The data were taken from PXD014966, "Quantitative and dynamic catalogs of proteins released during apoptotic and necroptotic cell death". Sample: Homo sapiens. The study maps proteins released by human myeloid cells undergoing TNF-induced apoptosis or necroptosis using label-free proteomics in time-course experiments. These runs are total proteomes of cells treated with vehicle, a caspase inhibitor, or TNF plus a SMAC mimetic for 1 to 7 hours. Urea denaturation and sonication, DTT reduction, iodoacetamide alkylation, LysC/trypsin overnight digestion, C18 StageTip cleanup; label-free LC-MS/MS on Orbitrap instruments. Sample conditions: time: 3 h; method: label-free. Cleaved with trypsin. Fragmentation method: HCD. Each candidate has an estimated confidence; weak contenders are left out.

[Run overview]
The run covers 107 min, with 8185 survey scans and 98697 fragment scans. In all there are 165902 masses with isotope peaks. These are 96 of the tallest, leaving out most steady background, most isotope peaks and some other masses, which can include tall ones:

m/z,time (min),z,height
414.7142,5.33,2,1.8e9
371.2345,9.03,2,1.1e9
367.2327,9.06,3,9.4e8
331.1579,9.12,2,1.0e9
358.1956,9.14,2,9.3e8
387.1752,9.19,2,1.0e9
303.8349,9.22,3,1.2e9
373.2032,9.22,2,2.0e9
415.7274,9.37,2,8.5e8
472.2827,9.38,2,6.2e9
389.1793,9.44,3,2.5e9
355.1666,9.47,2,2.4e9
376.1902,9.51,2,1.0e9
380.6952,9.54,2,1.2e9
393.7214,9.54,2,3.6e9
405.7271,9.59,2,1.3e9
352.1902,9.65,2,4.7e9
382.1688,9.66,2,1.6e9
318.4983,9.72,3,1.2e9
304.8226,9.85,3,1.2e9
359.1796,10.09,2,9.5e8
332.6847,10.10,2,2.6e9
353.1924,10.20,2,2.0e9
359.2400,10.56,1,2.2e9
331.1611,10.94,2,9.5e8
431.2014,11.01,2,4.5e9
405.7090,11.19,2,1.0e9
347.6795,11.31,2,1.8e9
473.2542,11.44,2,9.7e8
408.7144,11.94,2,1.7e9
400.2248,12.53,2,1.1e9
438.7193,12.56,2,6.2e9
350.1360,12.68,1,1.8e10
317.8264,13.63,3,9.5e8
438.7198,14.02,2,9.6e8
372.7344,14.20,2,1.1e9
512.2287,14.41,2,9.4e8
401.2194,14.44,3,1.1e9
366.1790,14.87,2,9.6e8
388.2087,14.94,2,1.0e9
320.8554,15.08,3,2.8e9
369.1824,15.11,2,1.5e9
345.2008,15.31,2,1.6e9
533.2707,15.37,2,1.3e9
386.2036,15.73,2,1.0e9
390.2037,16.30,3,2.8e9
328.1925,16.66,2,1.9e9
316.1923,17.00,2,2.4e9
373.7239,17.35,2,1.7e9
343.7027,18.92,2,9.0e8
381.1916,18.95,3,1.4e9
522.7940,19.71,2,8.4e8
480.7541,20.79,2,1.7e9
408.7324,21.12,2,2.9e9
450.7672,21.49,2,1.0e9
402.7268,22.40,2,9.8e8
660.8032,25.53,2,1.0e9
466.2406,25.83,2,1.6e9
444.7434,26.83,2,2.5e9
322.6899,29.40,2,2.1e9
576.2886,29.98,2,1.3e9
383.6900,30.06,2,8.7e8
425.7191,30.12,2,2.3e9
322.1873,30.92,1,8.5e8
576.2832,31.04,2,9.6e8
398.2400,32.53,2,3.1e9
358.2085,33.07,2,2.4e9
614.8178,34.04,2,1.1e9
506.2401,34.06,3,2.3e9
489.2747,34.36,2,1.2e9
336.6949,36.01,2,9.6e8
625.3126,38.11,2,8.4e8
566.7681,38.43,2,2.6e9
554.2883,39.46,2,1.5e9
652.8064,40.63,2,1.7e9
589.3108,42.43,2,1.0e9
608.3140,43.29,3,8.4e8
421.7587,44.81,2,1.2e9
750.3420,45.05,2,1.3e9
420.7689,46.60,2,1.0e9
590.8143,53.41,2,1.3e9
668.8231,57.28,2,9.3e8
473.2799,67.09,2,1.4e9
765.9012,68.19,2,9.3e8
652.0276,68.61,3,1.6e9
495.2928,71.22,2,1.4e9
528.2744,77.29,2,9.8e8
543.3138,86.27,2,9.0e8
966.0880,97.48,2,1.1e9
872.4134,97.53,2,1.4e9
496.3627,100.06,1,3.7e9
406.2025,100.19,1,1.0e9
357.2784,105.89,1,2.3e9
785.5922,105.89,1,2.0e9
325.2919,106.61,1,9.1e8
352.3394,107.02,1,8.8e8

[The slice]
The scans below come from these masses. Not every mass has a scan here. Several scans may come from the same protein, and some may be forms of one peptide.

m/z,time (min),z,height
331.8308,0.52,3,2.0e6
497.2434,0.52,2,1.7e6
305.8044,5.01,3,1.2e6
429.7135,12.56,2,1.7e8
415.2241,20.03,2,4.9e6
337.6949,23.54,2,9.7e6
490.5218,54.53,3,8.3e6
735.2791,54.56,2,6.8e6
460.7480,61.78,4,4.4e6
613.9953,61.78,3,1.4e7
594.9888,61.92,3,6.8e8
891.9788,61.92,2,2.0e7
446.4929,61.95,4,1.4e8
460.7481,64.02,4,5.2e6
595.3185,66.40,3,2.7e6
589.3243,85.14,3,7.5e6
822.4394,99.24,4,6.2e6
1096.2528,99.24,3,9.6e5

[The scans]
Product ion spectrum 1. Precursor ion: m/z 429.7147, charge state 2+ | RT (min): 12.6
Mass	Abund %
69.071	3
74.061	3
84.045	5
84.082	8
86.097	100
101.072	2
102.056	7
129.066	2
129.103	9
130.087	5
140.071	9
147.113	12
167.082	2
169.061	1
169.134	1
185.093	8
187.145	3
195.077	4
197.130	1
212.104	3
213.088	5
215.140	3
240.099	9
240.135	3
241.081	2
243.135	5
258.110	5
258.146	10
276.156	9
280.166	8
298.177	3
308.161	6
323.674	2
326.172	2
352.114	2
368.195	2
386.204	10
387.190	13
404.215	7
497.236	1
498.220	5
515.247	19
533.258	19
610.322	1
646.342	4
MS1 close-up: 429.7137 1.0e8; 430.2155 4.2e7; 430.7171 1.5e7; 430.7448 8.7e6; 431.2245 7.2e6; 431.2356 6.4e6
Best candidate: PDLEEQK (weak, 60%)
Peaks accounted for: y1 147.113, y3 404.215, y4 533.258, y5 646.342, y5++ 323.674, b2 213.088, b3 326.172, y1-H2O 129.103, y1-NH3 130.087, y2-NH3 258.146, y3-H2O 386.204, y3-NH3 387.190, y4-H2O 515.247, b2-H2O 195.077, b3-H2O 308.161, a2 185.093, a3 298.177, int LE-CO 215.140, int EQ-H2O 240.099, int LE 243.135, int EQ 258.110, E-H2O immonium 84.045, K-NH3 immonium 84.082, L/I immonium 86.097, Q immonium 101.072, E immonium 102.056

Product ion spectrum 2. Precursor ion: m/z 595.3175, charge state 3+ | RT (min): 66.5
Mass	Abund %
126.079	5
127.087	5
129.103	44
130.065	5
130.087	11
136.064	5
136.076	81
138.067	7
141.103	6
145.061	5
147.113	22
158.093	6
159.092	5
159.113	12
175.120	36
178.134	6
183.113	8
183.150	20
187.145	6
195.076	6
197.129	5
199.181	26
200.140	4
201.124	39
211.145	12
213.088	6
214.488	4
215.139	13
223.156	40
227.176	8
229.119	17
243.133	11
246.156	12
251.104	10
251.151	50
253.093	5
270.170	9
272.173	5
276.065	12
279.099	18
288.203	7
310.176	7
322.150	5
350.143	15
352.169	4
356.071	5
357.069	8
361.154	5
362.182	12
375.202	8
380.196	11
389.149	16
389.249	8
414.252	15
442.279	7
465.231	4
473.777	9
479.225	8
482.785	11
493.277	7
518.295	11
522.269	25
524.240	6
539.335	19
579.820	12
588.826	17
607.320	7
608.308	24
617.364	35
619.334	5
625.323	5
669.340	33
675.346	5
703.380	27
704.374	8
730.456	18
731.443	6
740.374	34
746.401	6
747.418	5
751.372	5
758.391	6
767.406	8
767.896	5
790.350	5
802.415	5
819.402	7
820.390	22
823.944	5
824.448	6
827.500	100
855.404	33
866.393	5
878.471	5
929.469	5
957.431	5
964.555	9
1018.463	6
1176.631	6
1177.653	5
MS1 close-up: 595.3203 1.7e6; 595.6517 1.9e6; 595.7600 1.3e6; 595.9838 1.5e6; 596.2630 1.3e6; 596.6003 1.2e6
Best candidate: HLEIN[+0.9840]PDHPIVETLR (very strong, 99%)
From: Heat shock protein HSP 90-beta (HSP90AB1, P08238)
Peaks accounted for: y1 175.120, y2 288.203, y3 389.249, y4 518.295, y5 617.364, y6 730.456, y7 827.500, y7++ 414.252, y8 964.555, y8++ 482.785, y10 1176.631, y10++ 588.826, y13++ 767.406, y14++ 823.944, b2 251.151, b2++ 126.079, b3 380.196, b4 493.277, b5 608.308, b7 820.390, b8 957.431, b8++ 479.225, y1-NH3 158.093, y8-H2O++ 473.777, y10-H2O++ 579.820, y13-H2O++ 758.391, b3-H2O 362.182, b11-NH3++ 625.323, b13-NH3++ 740.374, a2 223.156, int PI-CO 183.150, int TL-CO 187.145, int TL-H2O 197.129, int IN[+0.9840]-CO 201.124, int PI 211.145, int N[+0.9840]P 213.088, int TL 215.139, int IN[+0.9840] 229.119, int LE 243.133, int DH 253.093, y14++ iso1 824.448

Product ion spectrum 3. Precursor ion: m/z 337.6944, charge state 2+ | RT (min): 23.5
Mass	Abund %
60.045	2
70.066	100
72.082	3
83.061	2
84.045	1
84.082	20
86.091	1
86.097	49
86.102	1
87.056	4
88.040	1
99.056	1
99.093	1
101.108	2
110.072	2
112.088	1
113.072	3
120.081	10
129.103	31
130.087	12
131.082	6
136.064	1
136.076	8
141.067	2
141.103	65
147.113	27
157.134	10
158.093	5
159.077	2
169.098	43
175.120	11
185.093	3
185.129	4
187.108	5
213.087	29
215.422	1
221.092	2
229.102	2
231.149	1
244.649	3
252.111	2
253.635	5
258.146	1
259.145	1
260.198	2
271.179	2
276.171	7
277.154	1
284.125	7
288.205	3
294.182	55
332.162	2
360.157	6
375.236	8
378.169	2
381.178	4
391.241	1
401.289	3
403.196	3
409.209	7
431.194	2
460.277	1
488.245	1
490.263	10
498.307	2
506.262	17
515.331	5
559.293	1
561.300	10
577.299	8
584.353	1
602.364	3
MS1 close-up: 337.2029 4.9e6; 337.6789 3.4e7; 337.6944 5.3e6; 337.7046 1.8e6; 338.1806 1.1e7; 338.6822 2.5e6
Best candidate: no reliable match

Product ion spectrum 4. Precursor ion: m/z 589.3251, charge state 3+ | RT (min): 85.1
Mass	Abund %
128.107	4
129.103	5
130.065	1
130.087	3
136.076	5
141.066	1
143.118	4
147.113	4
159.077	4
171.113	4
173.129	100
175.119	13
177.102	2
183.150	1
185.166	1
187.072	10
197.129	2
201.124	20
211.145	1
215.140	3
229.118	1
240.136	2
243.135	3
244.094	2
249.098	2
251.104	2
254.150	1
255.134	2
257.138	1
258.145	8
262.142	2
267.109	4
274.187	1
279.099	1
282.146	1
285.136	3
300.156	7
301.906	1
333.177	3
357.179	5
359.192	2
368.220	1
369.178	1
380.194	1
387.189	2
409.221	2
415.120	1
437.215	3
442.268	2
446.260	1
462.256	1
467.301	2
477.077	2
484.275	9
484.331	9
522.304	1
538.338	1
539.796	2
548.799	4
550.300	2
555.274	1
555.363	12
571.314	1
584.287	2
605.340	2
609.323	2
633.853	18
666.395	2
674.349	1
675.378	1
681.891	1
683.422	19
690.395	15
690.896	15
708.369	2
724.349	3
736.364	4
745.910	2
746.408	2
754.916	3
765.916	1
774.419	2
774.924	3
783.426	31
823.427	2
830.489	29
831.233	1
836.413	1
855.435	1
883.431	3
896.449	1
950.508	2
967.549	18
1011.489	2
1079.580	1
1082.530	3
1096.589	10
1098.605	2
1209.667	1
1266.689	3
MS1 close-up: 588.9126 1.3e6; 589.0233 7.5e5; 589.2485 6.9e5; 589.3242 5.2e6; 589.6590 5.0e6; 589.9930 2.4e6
Best candidate: SLGELGLEHFQAPLVR (very strong, 99%)
From: Opioid growth factor receptor (OGFR, Q9NZT2)
Peaks accounted for: y1 175.119, y2 274.187, y5 555.363, y6 683.422, y7 830.489, y8 967.549, y8++ 484.275, y9 1096.589, y9++ 548.799, y10 1209.667, y10++ 605.340, y11 1266.689, y11++ 633.853, y12++ 690.395, y13++ 754.916, y14++ 783.426, b2 201.124, b3 258.145, b4 387.189, y4-NH3 467.301, y5-NH3 538.338, y6-NH3 666.395, y9-H2O++ 539.796, y13-H2O++ 745.910, y13-NH3++ 746.408, y14-H2O++ 774.419, b3-H2O 240.136, b4-H2O 369.178, a2 173.129, a4 359.192, int LG-CO 143.118, int GE-CO 159.077, int LG 171.113, int PL-CO 183.150, int GE 187.072, int PL 211.145, int EL-CO 215.140, int EL 243.135, int EH-H2O 249.098, int HF-CO 257.138, int EH 267.109, int LGE-H2O 282.146, int HF 285.136, int LGE 300.156, int GELG 357.179, int LEH 380.194, int GLEH 437.215, y12++ iso1 690.896, y14-H2O++ iso1 774.924

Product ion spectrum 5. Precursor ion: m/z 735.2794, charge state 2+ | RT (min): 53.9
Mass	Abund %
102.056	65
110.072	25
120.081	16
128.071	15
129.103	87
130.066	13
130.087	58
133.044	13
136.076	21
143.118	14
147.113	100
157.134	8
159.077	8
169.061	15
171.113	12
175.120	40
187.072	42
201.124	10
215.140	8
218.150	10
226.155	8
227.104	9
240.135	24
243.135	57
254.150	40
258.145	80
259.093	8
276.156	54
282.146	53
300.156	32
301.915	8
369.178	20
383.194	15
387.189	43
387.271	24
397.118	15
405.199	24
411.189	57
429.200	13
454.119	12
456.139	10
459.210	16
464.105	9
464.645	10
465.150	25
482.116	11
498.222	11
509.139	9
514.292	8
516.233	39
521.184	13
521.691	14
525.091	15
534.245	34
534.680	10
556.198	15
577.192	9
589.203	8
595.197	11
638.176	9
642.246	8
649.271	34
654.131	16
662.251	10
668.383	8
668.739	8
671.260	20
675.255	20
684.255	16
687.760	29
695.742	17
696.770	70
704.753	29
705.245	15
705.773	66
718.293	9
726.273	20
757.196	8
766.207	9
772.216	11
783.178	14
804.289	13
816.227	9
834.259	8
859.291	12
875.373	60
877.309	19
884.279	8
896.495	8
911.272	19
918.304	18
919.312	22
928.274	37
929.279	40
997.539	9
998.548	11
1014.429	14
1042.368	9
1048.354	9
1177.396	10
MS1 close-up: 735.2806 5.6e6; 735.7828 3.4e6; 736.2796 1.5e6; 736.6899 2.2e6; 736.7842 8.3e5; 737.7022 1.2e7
Best candidate: EGLELPEDEEEK plus an iron(III) ion in place of three protons (+52.911 Da), site not determined (strong, 90%)
From: Heat shock protein HSP 90-beta (HSP90AB1, P08238) (or a close relative)
Peaks accounted for: y1 147.113, y2 276.156, y3 405.199, y4 534.245, y5 649.271, y7 875.373, y10++ 642.246, b2 187.072, b3 300.156, b4 482.116, b5 595.197, y1-H2O 129.103, y1-NH3 130.087, y2-H2O 258.145, y3-H2O 387.189, y4-H2O 516.233, y11-NH3++ 662.251, b2-H2O 169.061, b3-H2O 282.146, b4-H2O 464.105, b5-H2O 577.192, b8-H2O 918.304, a1 102.056, a2 159.077, a4 454.119, prec-H2O++ 726.273

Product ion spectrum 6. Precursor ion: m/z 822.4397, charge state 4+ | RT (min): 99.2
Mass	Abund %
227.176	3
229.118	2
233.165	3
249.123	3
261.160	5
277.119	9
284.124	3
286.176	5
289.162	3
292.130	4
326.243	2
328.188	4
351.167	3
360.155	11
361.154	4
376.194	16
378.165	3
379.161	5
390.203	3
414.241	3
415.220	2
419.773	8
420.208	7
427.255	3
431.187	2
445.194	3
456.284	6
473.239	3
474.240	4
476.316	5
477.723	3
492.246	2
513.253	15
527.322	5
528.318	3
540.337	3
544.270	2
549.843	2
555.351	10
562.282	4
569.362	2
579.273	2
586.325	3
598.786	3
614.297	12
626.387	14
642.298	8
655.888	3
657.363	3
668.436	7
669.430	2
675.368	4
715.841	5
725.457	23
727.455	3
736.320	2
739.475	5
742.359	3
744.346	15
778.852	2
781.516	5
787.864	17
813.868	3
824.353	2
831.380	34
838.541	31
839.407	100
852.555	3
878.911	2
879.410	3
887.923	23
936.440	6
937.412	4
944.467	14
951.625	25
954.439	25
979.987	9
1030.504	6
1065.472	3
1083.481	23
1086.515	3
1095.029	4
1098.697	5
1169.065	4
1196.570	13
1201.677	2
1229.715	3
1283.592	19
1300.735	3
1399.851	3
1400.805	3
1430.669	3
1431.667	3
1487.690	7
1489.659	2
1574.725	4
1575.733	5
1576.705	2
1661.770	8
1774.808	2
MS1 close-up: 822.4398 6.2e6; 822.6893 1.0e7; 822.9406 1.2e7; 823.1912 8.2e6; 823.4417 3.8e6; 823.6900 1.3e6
Best candidate: AVKDLVVLLFETALLSSGFSLEDPQTHSNR (very strong, 99%)
From: Heat shock protein HSP 90-beta (HSP90AB1, P08238)
Peaks accounted for: y2 289.162, y3 376.194, y4 513.253, y5 614.297, y6 742.359, y7 839.407, y7++ 420.208, y8 954.439, y8++ 477.723, y9 1083.481, y10 1196.570, y10++ 598.786, y11 1283.592, y11++ 642.298, y12 1430.669, y12++ 715.841, y13 1487.690, y13++ 744.346, y14 1574.725, y14++ 787.864, y15 1661.770, y15++ 831.380, y16++ 887.923, y17++ 944.467, y18++ 979.987, y19++ 1030.504, y20++ 1095.029, b5 527.322, b6 626.387, b7 725.457, b8 838.541, b8++ 419.773, b9 951.625, b9++ 476.316, b10 1098.697, y8-H2O 936.440, y8-NH3 937.412, y9-H2O 1065.472, y14-H2O++ 778.852, y16-H2O++ 878.911, y16-NH3++ 879.410, y20-NH3++ 1086.515, b12-H2O++ 655.888, int LL 227.176, int DL 229.118, int LF-CO 233.165, int FE-CO 249.123, int LF 261.160, int FE 277.119, int TAL 286.176, int SGF 292.130, int VLL 326.243, int DLV 328.188, int FET-H2O 360.155, int FET 378.165, int SSGF 379.161, int LFE 390.203, int ETAL 415.220, int DLVV 427.255, int SLED 445.194, int VKDL 456.284, y12 iso1 1431.667, y14 iso1 1575.733

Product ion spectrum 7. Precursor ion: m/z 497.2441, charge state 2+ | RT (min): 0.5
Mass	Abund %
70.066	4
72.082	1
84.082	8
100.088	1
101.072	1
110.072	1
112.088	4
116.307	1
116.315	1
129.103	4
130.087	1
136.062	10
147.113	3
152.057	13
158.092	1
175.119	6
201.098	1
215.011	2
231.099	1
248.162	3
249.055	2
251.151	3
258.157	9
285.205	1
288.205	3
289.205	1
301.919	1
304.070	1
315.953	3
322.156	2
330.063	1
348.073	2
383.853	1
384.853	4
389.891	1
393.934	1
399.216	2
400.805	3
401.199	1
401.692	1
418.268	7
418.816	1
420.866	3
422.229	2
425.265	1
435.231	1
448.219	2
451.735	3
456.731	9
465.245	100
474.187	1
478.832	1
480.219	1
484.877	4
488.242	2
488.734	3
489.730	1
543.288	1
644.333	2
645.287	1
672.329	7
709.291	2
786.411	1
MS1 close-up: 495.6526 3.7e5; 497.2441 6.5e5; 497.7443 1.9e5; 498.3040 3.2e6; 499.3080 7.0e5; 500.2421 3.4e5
Best candidate: KREEEM[+15.9949]R (strong, 90%)
From: Transmembrane emp24 domain-containing protein 10 (TMED10, P49755)
Peaks accounted for: y1 175.119, y2 322.156, y5 709.291, b2 285.205, b4 543.288, b5 672.329, y1-NH3 158.092, y2-CH4SO 258.157, y5-CH4SO 645.287, a5 644.333, prec-CH4SO++ 465.245, prec-H2O++ 488.242, prec-NH3++ 488.734, K-NH3 immonium 84.082, R-NH3 immonium 112.088

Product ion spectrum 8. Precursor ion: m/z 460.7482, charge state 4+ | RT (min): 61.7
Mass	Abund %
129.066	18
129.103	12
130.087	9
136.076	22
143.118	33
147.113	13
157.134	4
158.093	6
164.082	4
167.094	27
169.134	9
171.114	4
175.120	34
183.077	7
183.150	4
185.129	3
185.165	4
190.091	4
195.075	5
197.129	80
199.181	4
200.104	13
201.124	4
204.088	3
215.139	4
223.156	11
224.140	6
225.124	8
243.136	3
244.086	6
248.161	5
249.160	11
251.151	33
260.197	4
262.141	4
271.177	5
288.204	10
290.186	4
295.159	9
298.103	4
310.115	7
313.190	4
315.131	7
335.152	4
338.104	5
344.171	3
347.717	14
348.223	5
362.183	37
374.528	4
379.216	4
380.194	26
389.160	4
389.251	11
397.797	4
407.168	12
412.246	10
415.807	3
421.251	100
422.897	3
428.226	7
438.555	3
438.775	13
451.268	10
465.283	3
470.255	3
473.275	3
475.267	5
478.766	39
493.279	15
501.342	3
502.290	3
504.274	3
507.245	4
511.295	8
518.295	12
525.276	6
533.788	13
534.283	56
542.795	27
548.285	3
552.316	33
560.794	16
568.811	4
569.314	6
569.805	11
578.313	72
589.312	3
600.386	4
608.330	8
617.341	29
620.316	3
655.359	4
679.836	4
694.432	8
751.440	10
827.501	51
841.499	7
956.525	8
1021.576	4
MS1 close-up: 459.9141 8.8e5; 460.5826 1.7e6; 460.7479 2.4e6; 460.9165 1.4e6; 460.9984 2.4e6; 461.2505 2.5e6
Compared with scan 2, the neutral mass is about 56.03 Da heavier. Shared peaks include scan 2's b2, b3, b4, y1, y2, y3, y4 and y7. Moved by the same mass, divided by the ion's charge: scan 2's b8++ to 507.245.
Best candidate: HLEINPDH[+57.0215]PIVETLR (strong, 90%)
From: Heat shock protein HSP 90-beta (HSP90AB1, P08238)
Peaks accounted for: y1 175.120, y2 288.204, y3 389.251, y4 518.295, y7 827.501, y8 1021.576, y8++ 511.295, y9++ 568.811, y10++ 617.341, b2 251.151, b3 380.194, b4 493.279, b8++ 507.245, y1-NH3 158.093, y2-NH3 271.177, y8-H2O++ 502.290, y10-H2O++ 608.330, b3-H2O 362.183, b4-H2O 475.267, b5-H2O 589.312, b5-H2O++ 295.159, a2 223.156, a4 465.283, int PDH[+57.0215] 407.168

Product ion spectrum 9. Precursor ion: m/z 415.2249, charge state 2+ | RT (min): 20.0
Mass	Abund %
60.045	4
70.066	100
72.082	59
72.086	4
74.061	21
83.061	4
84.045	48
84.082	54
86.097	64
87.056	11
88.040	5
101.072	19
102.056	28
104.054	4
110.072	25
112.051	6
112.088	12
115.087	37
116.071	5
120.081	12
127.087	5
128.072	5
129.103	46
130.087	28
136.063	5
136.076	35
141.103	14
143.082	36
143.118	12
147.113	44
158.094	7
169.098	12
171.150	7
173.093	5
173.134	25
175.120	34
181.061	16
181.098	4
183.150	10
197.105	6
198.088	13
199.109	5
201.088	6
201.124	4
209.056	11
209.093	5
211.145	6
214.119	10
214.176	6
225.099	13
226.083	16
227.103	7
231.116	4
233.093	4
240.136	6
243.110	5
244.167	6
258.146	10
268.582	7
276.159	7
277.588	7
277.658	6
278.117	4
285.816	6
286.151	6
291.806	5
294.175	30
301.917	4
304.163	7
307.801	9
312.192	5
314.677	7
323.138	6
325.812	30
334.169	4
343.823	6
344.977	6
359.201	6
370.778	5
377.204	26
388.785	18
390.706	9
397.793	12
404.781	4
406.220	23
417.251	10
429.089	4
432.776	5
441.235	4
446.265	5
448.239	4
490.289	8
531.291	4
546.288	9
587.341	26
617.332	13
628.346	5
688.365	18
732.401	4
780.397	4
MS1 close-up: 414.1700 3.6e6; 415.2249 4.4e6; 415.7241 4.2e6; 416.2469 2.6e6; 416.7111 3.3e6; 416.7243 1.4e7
Best candidate: QNPLTEK (very strong, 98%)
From: G-protein coupled receptor 183 (GPR183, P32249)
Peaks accounted for: y1 147.113, y2 276.159, y3 377.204, y4 490.289, y5 587.341, y5++ 294.175, b2 243.110, y1-H2O 129.103, y1-NH3 130.087, y2-H2O 258.146, b2-H2O 225.099, b2-NH3 226.083, b3-NH3 323.138, a1 101.072, prec-H2O++ 406.220, int PLT 312.192, int PLTE 441.235, P immonium 70.066, T immonium 74.061, E-H2O immonium 84.045, K-NH3 immonium 84.082, L/I immonium 86.097, N immonium 87.056, E immonium 102.056

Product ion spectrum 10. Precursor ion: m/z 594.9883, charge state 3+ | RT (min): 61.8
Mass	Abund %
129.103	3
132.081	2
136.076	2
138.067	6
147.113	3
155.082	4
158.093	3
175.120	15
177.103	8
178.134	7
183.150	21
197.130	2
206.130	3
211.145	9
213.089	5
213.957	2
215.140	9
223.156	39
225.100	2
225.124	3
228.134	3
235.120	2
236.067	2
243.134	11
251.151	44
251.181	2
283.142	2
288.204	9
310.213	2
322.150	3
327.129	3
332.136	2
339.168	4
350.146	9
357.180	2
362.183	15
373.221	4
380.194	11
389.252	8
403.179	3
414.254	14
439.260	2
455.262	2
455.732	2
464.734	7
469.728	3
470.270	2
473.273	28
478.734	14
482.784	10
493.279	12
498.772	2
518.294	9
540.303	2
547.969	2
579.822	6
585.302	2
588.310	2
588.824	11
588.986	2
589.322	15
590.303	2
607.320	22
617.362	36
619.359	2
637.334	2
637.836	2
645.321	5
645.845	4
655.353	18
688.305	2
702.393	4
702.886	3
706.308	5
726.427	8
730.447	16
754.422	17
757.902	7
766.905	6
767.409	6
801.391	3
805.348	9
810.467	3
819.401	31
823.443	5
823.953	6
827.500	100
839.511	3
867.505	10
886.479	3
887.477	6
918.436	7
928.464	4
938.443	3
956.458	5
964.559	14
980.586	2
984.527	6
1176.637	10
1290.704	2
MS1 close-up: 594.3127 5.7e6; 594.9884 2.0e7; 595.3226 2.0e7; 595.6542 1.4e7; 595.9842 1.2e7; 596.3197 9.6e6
Against scan 8, this peptide measures about 57.02 Da lighter. Recurring here: scan 8's b2, b3, b4, y1, y2, y3, y4 and y7. Shifted by that mass, divided by the ion's charge: that scan's b8++ to 478.734, y8 to 964.559, y8++ to 482.784, y10++ to 588.824.
Best candidate: HLEINPDHPIVETLR (very strong, 99%)
From: Heat shock protein HSP 90-beta (HSP90AB1, P08238)
Peaks accounted for: y1 175.120, y2 288.204, y3 389.252, y4 518.294, y5 617.362, y6 730.447, y7 827.500, y7++ 414.254, y8 964.559, y8++ 482.784, y10 1176.637, y10++ 588.824, y11++ 645.845, y12++ 702.393, y13++ 766.905, y14++ 823.443, b2 251.151, b3 380.194, b4 493.279, b5 607.320, b7 819.401, b8 956.458, b8++ 478.734, y1-NH3 158.093, y7-NH3 810.467, y10-H2O++ 579.822, y11-NH3++ 637.334, y13-H2O++ 757.902, b3-H2O 362.183, b7-H2O 801.391, b8-H2O 938.443, b8-H2O++ 469.728, a2 223.156, a8 928.464, prec-H2O+++ 588.986, int PI-CO 183.150, int TL-H2O 197.130, int PI 211.145, int PD 213.089, int TL 215.140, int LE-H2O 225.124, int IN 228.134, int HP 235.120, int LE 243.134, int PIV 310.213, int NPD 327.129, int EIN-H2O 339.168, int PDH 350.146, int EIN 357.180, int PIVET 540.303, y10++ iso1 589.322, y11-NH3++ iso1 637.836, y13++ iso1 767.409
Probable second peptide in the scan: VRGDINVLLC[+57.0215]GDPGTAK [z=3] - y1 147.113, y5 473.273, y7 645.321, b6 655.353, b7 754.422, y8 805.348, b8 867.505, y9 918.436, b9 980.586

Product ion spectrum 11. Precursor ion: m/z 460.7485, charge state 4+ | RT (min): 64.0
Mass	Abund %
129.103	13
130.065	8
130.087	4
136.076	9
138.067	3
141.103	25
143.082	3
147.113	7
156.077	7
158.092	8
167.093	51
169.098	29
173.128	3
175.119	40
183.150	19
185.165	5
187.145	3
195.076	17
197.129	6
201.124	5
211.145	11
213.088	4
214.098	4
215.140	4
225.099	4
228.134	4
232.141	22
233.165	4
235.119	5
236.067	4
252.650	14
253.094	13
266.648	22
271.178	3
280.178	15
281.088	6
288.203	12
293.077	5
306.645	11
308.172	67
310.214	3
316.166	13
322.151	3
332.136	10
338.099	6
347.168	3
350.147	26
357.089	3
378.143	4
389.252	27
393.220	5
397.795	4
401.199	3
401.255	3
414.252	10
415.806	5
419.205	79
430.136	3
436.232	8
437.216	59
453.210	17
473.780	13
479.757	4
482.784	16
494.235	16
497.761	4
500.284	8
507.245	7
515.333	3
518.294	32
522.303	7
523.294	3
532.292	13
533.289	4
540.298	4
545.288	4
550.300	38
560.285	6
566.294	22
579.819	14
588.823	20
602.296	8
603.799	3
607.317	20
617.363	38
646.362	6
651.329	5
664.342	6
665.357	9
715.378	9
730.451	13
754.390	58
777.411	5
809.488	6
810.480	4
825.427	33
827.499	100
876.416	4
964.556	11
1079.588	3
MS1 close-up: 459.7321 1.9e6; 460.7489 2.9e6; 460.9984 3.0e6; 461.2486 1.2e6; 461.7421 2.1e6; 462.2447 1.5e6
Best candidate: [+57.0215]-HLEINPDHPIVETLR (weak, 45%) or H[+57.0215]LEINPDHPIVETLR (very weak, 30%)
These differ only in where the modification sits.
From: Heat shock protein HSP 90-beta (HSP90AB1, P08238), if the peptide is right
Fragments explained for the leading candidate: y1 175.119, y2 288.203, y3 389.252, y4 518.294, y5 617.363, y6 730.451, y7 827.499, y7++ 414.252, y8 964.556, y8++ 482.784, y9 1079.588, y9++ 540.298, y10++ 588.823, b2 308.172, b3 437.216, b4 550.300, b5 664.342, b7 876.416, b8++ 507.245, y1-NH3 158.092, y2-NH3 271.178, y4-H2O 500.284, y7-H2O 809.488, y7-NH3 810.480, y8-H2O++ 473.780, y10-H2O++ 579.819, b3-H2O 419.205, b4-H2O 532.292, b4-H2O++ 266.648, b10-NH3++ 603.799, a1 167.093, a2 280.178, a4 522.303, int PI-CO 183.150, int TL-CO 187.145, int TL-H2O 197.129, int PI 211.145, int PD 213.088, int TL 215.140, int DH-CO 225.099, int IN 228.134, int HP 235.119, int DH 253.094, int PIV 310.214, int PDH 350.147, int PDHPI 560.285

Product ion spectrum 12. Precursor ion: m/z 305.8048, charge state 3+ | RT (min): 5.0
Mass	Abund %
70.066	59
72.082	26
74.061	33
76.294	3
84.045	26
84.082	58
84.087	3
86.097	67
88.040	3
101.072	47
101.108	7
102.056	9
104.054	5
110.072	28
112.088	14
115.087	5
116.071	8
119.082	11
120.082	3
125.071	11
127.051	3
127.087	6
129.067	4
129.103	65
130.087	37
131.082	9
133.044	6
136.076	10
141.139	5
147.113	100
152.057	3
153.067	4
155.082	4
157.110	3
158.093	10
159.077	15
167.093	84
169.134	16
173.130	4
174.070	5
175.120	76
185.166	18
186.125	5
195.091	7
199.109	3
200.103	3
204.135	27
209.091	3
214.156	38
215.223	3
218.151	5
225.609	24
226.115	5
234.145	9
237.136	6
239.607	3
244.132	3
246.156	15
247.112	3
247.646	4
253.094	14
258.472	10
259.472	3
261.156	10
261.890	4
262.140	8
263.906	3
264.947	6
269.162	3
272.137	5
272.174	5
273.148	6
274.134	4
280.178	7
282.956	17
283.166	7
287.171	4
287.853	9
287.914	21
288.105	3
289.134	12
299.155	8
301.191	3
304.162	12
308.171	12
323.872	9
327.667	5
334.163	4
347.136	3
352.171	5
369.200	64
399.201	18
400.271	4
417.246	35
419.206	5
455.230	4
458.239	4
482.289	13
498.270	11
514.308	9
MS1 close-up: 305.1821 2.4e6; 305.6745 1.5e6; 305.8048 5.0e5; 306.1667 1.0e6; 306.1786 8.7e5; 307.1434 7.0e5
Best candidate: TC[+57.0215]GPEHSK (moderate, 80%)
From: Opioid growth factor receptor (OGFR, Q9NZT2), if the peptide is right
Peaks accounted for: y1 147.113, y1++ 74.061, y2 234.145, y5++ 299.155, y6++ 327.667, y1-H2O 129.103, y1-NH3 130.087, P immonium 70.066, E-H2O immonium 84.045, K-NH3 immonium 84.082, K immonium 101.108, E immonium 102.056, H immonium 110.072, C(cam) immonium 133.044

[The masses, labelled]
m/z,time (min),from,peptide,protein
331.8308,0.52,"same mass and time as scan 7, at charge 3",KREEEM[+15.9949]R,TMED10
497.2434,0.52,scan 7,KREEEM[+15.9949]R,TMED10
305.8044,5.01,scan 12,TC[+57.0215]GPEHSK (uncertain),"OGFR, if the peptide is right"
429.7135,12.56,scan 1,PDLEEQK (uncertain),-
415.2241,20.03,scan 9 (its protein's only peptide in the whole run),QNPLTEK,GPR183 (rests on one peptide)
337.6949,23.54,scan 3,unknown,-
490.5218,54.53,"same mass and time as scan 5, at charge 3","EGLELPEDEEEK, carrying an iron(III) ion in place of three protons (+52.911 Da) at an undetermined site",HSP90AB1 (or a close relative)
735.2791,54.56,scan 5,"EGLELPEDEEEK, carrying an iron(III) ion in place of three protons (+52.911 Da) at an undetermined site",HSP90AB1 (or a close relative)
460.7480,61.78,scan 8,HLEINPDH[+57.0215]PIVETLR,HSP90AB1
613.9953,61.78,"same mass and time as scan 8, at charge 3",HLEINPDH[+57.0215]PIVETLR,HSP90AB1
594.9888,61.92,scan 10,HLEINPDHPIVETLR,HSP90AB1
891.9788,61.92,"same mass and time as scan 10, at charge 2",HLEINPDHPIVETLR,HSP90AB1
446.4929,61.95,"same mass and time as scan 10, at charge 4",HLEINPDHPIVETLR,HSP90AB1
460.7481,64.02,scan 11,[+57.0215]-HLEINPDHPIVETLR (only a guess),"HSP90AB1, if the peptide is right"
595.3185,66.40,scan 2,HLEIN[+0.9840]PDHPIVETLR,HSP90AB1
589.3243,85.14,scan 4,SLGELGLEHFQAPLVR,OGFR
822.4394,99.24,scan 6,AVKDLVVLLFETALLSSGFSLEDPQTHSNR,HSP90AB1
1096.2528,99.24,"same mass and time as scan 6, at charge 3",AVKDLVVLLFETALLSSGFSLEDPQTHSNR,HSP90AB1

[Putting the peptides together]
- Scans 2, 5, 6, 8 and 10: 3 peptides of Heat shock protein HSP 90-beta (HSP90AB1, P08238). These scans cover residues 539-550, 625-639 and 650-679 of its 724 residues. 1 of the peptides could also come from a close relative. Scan 11 may belong here too.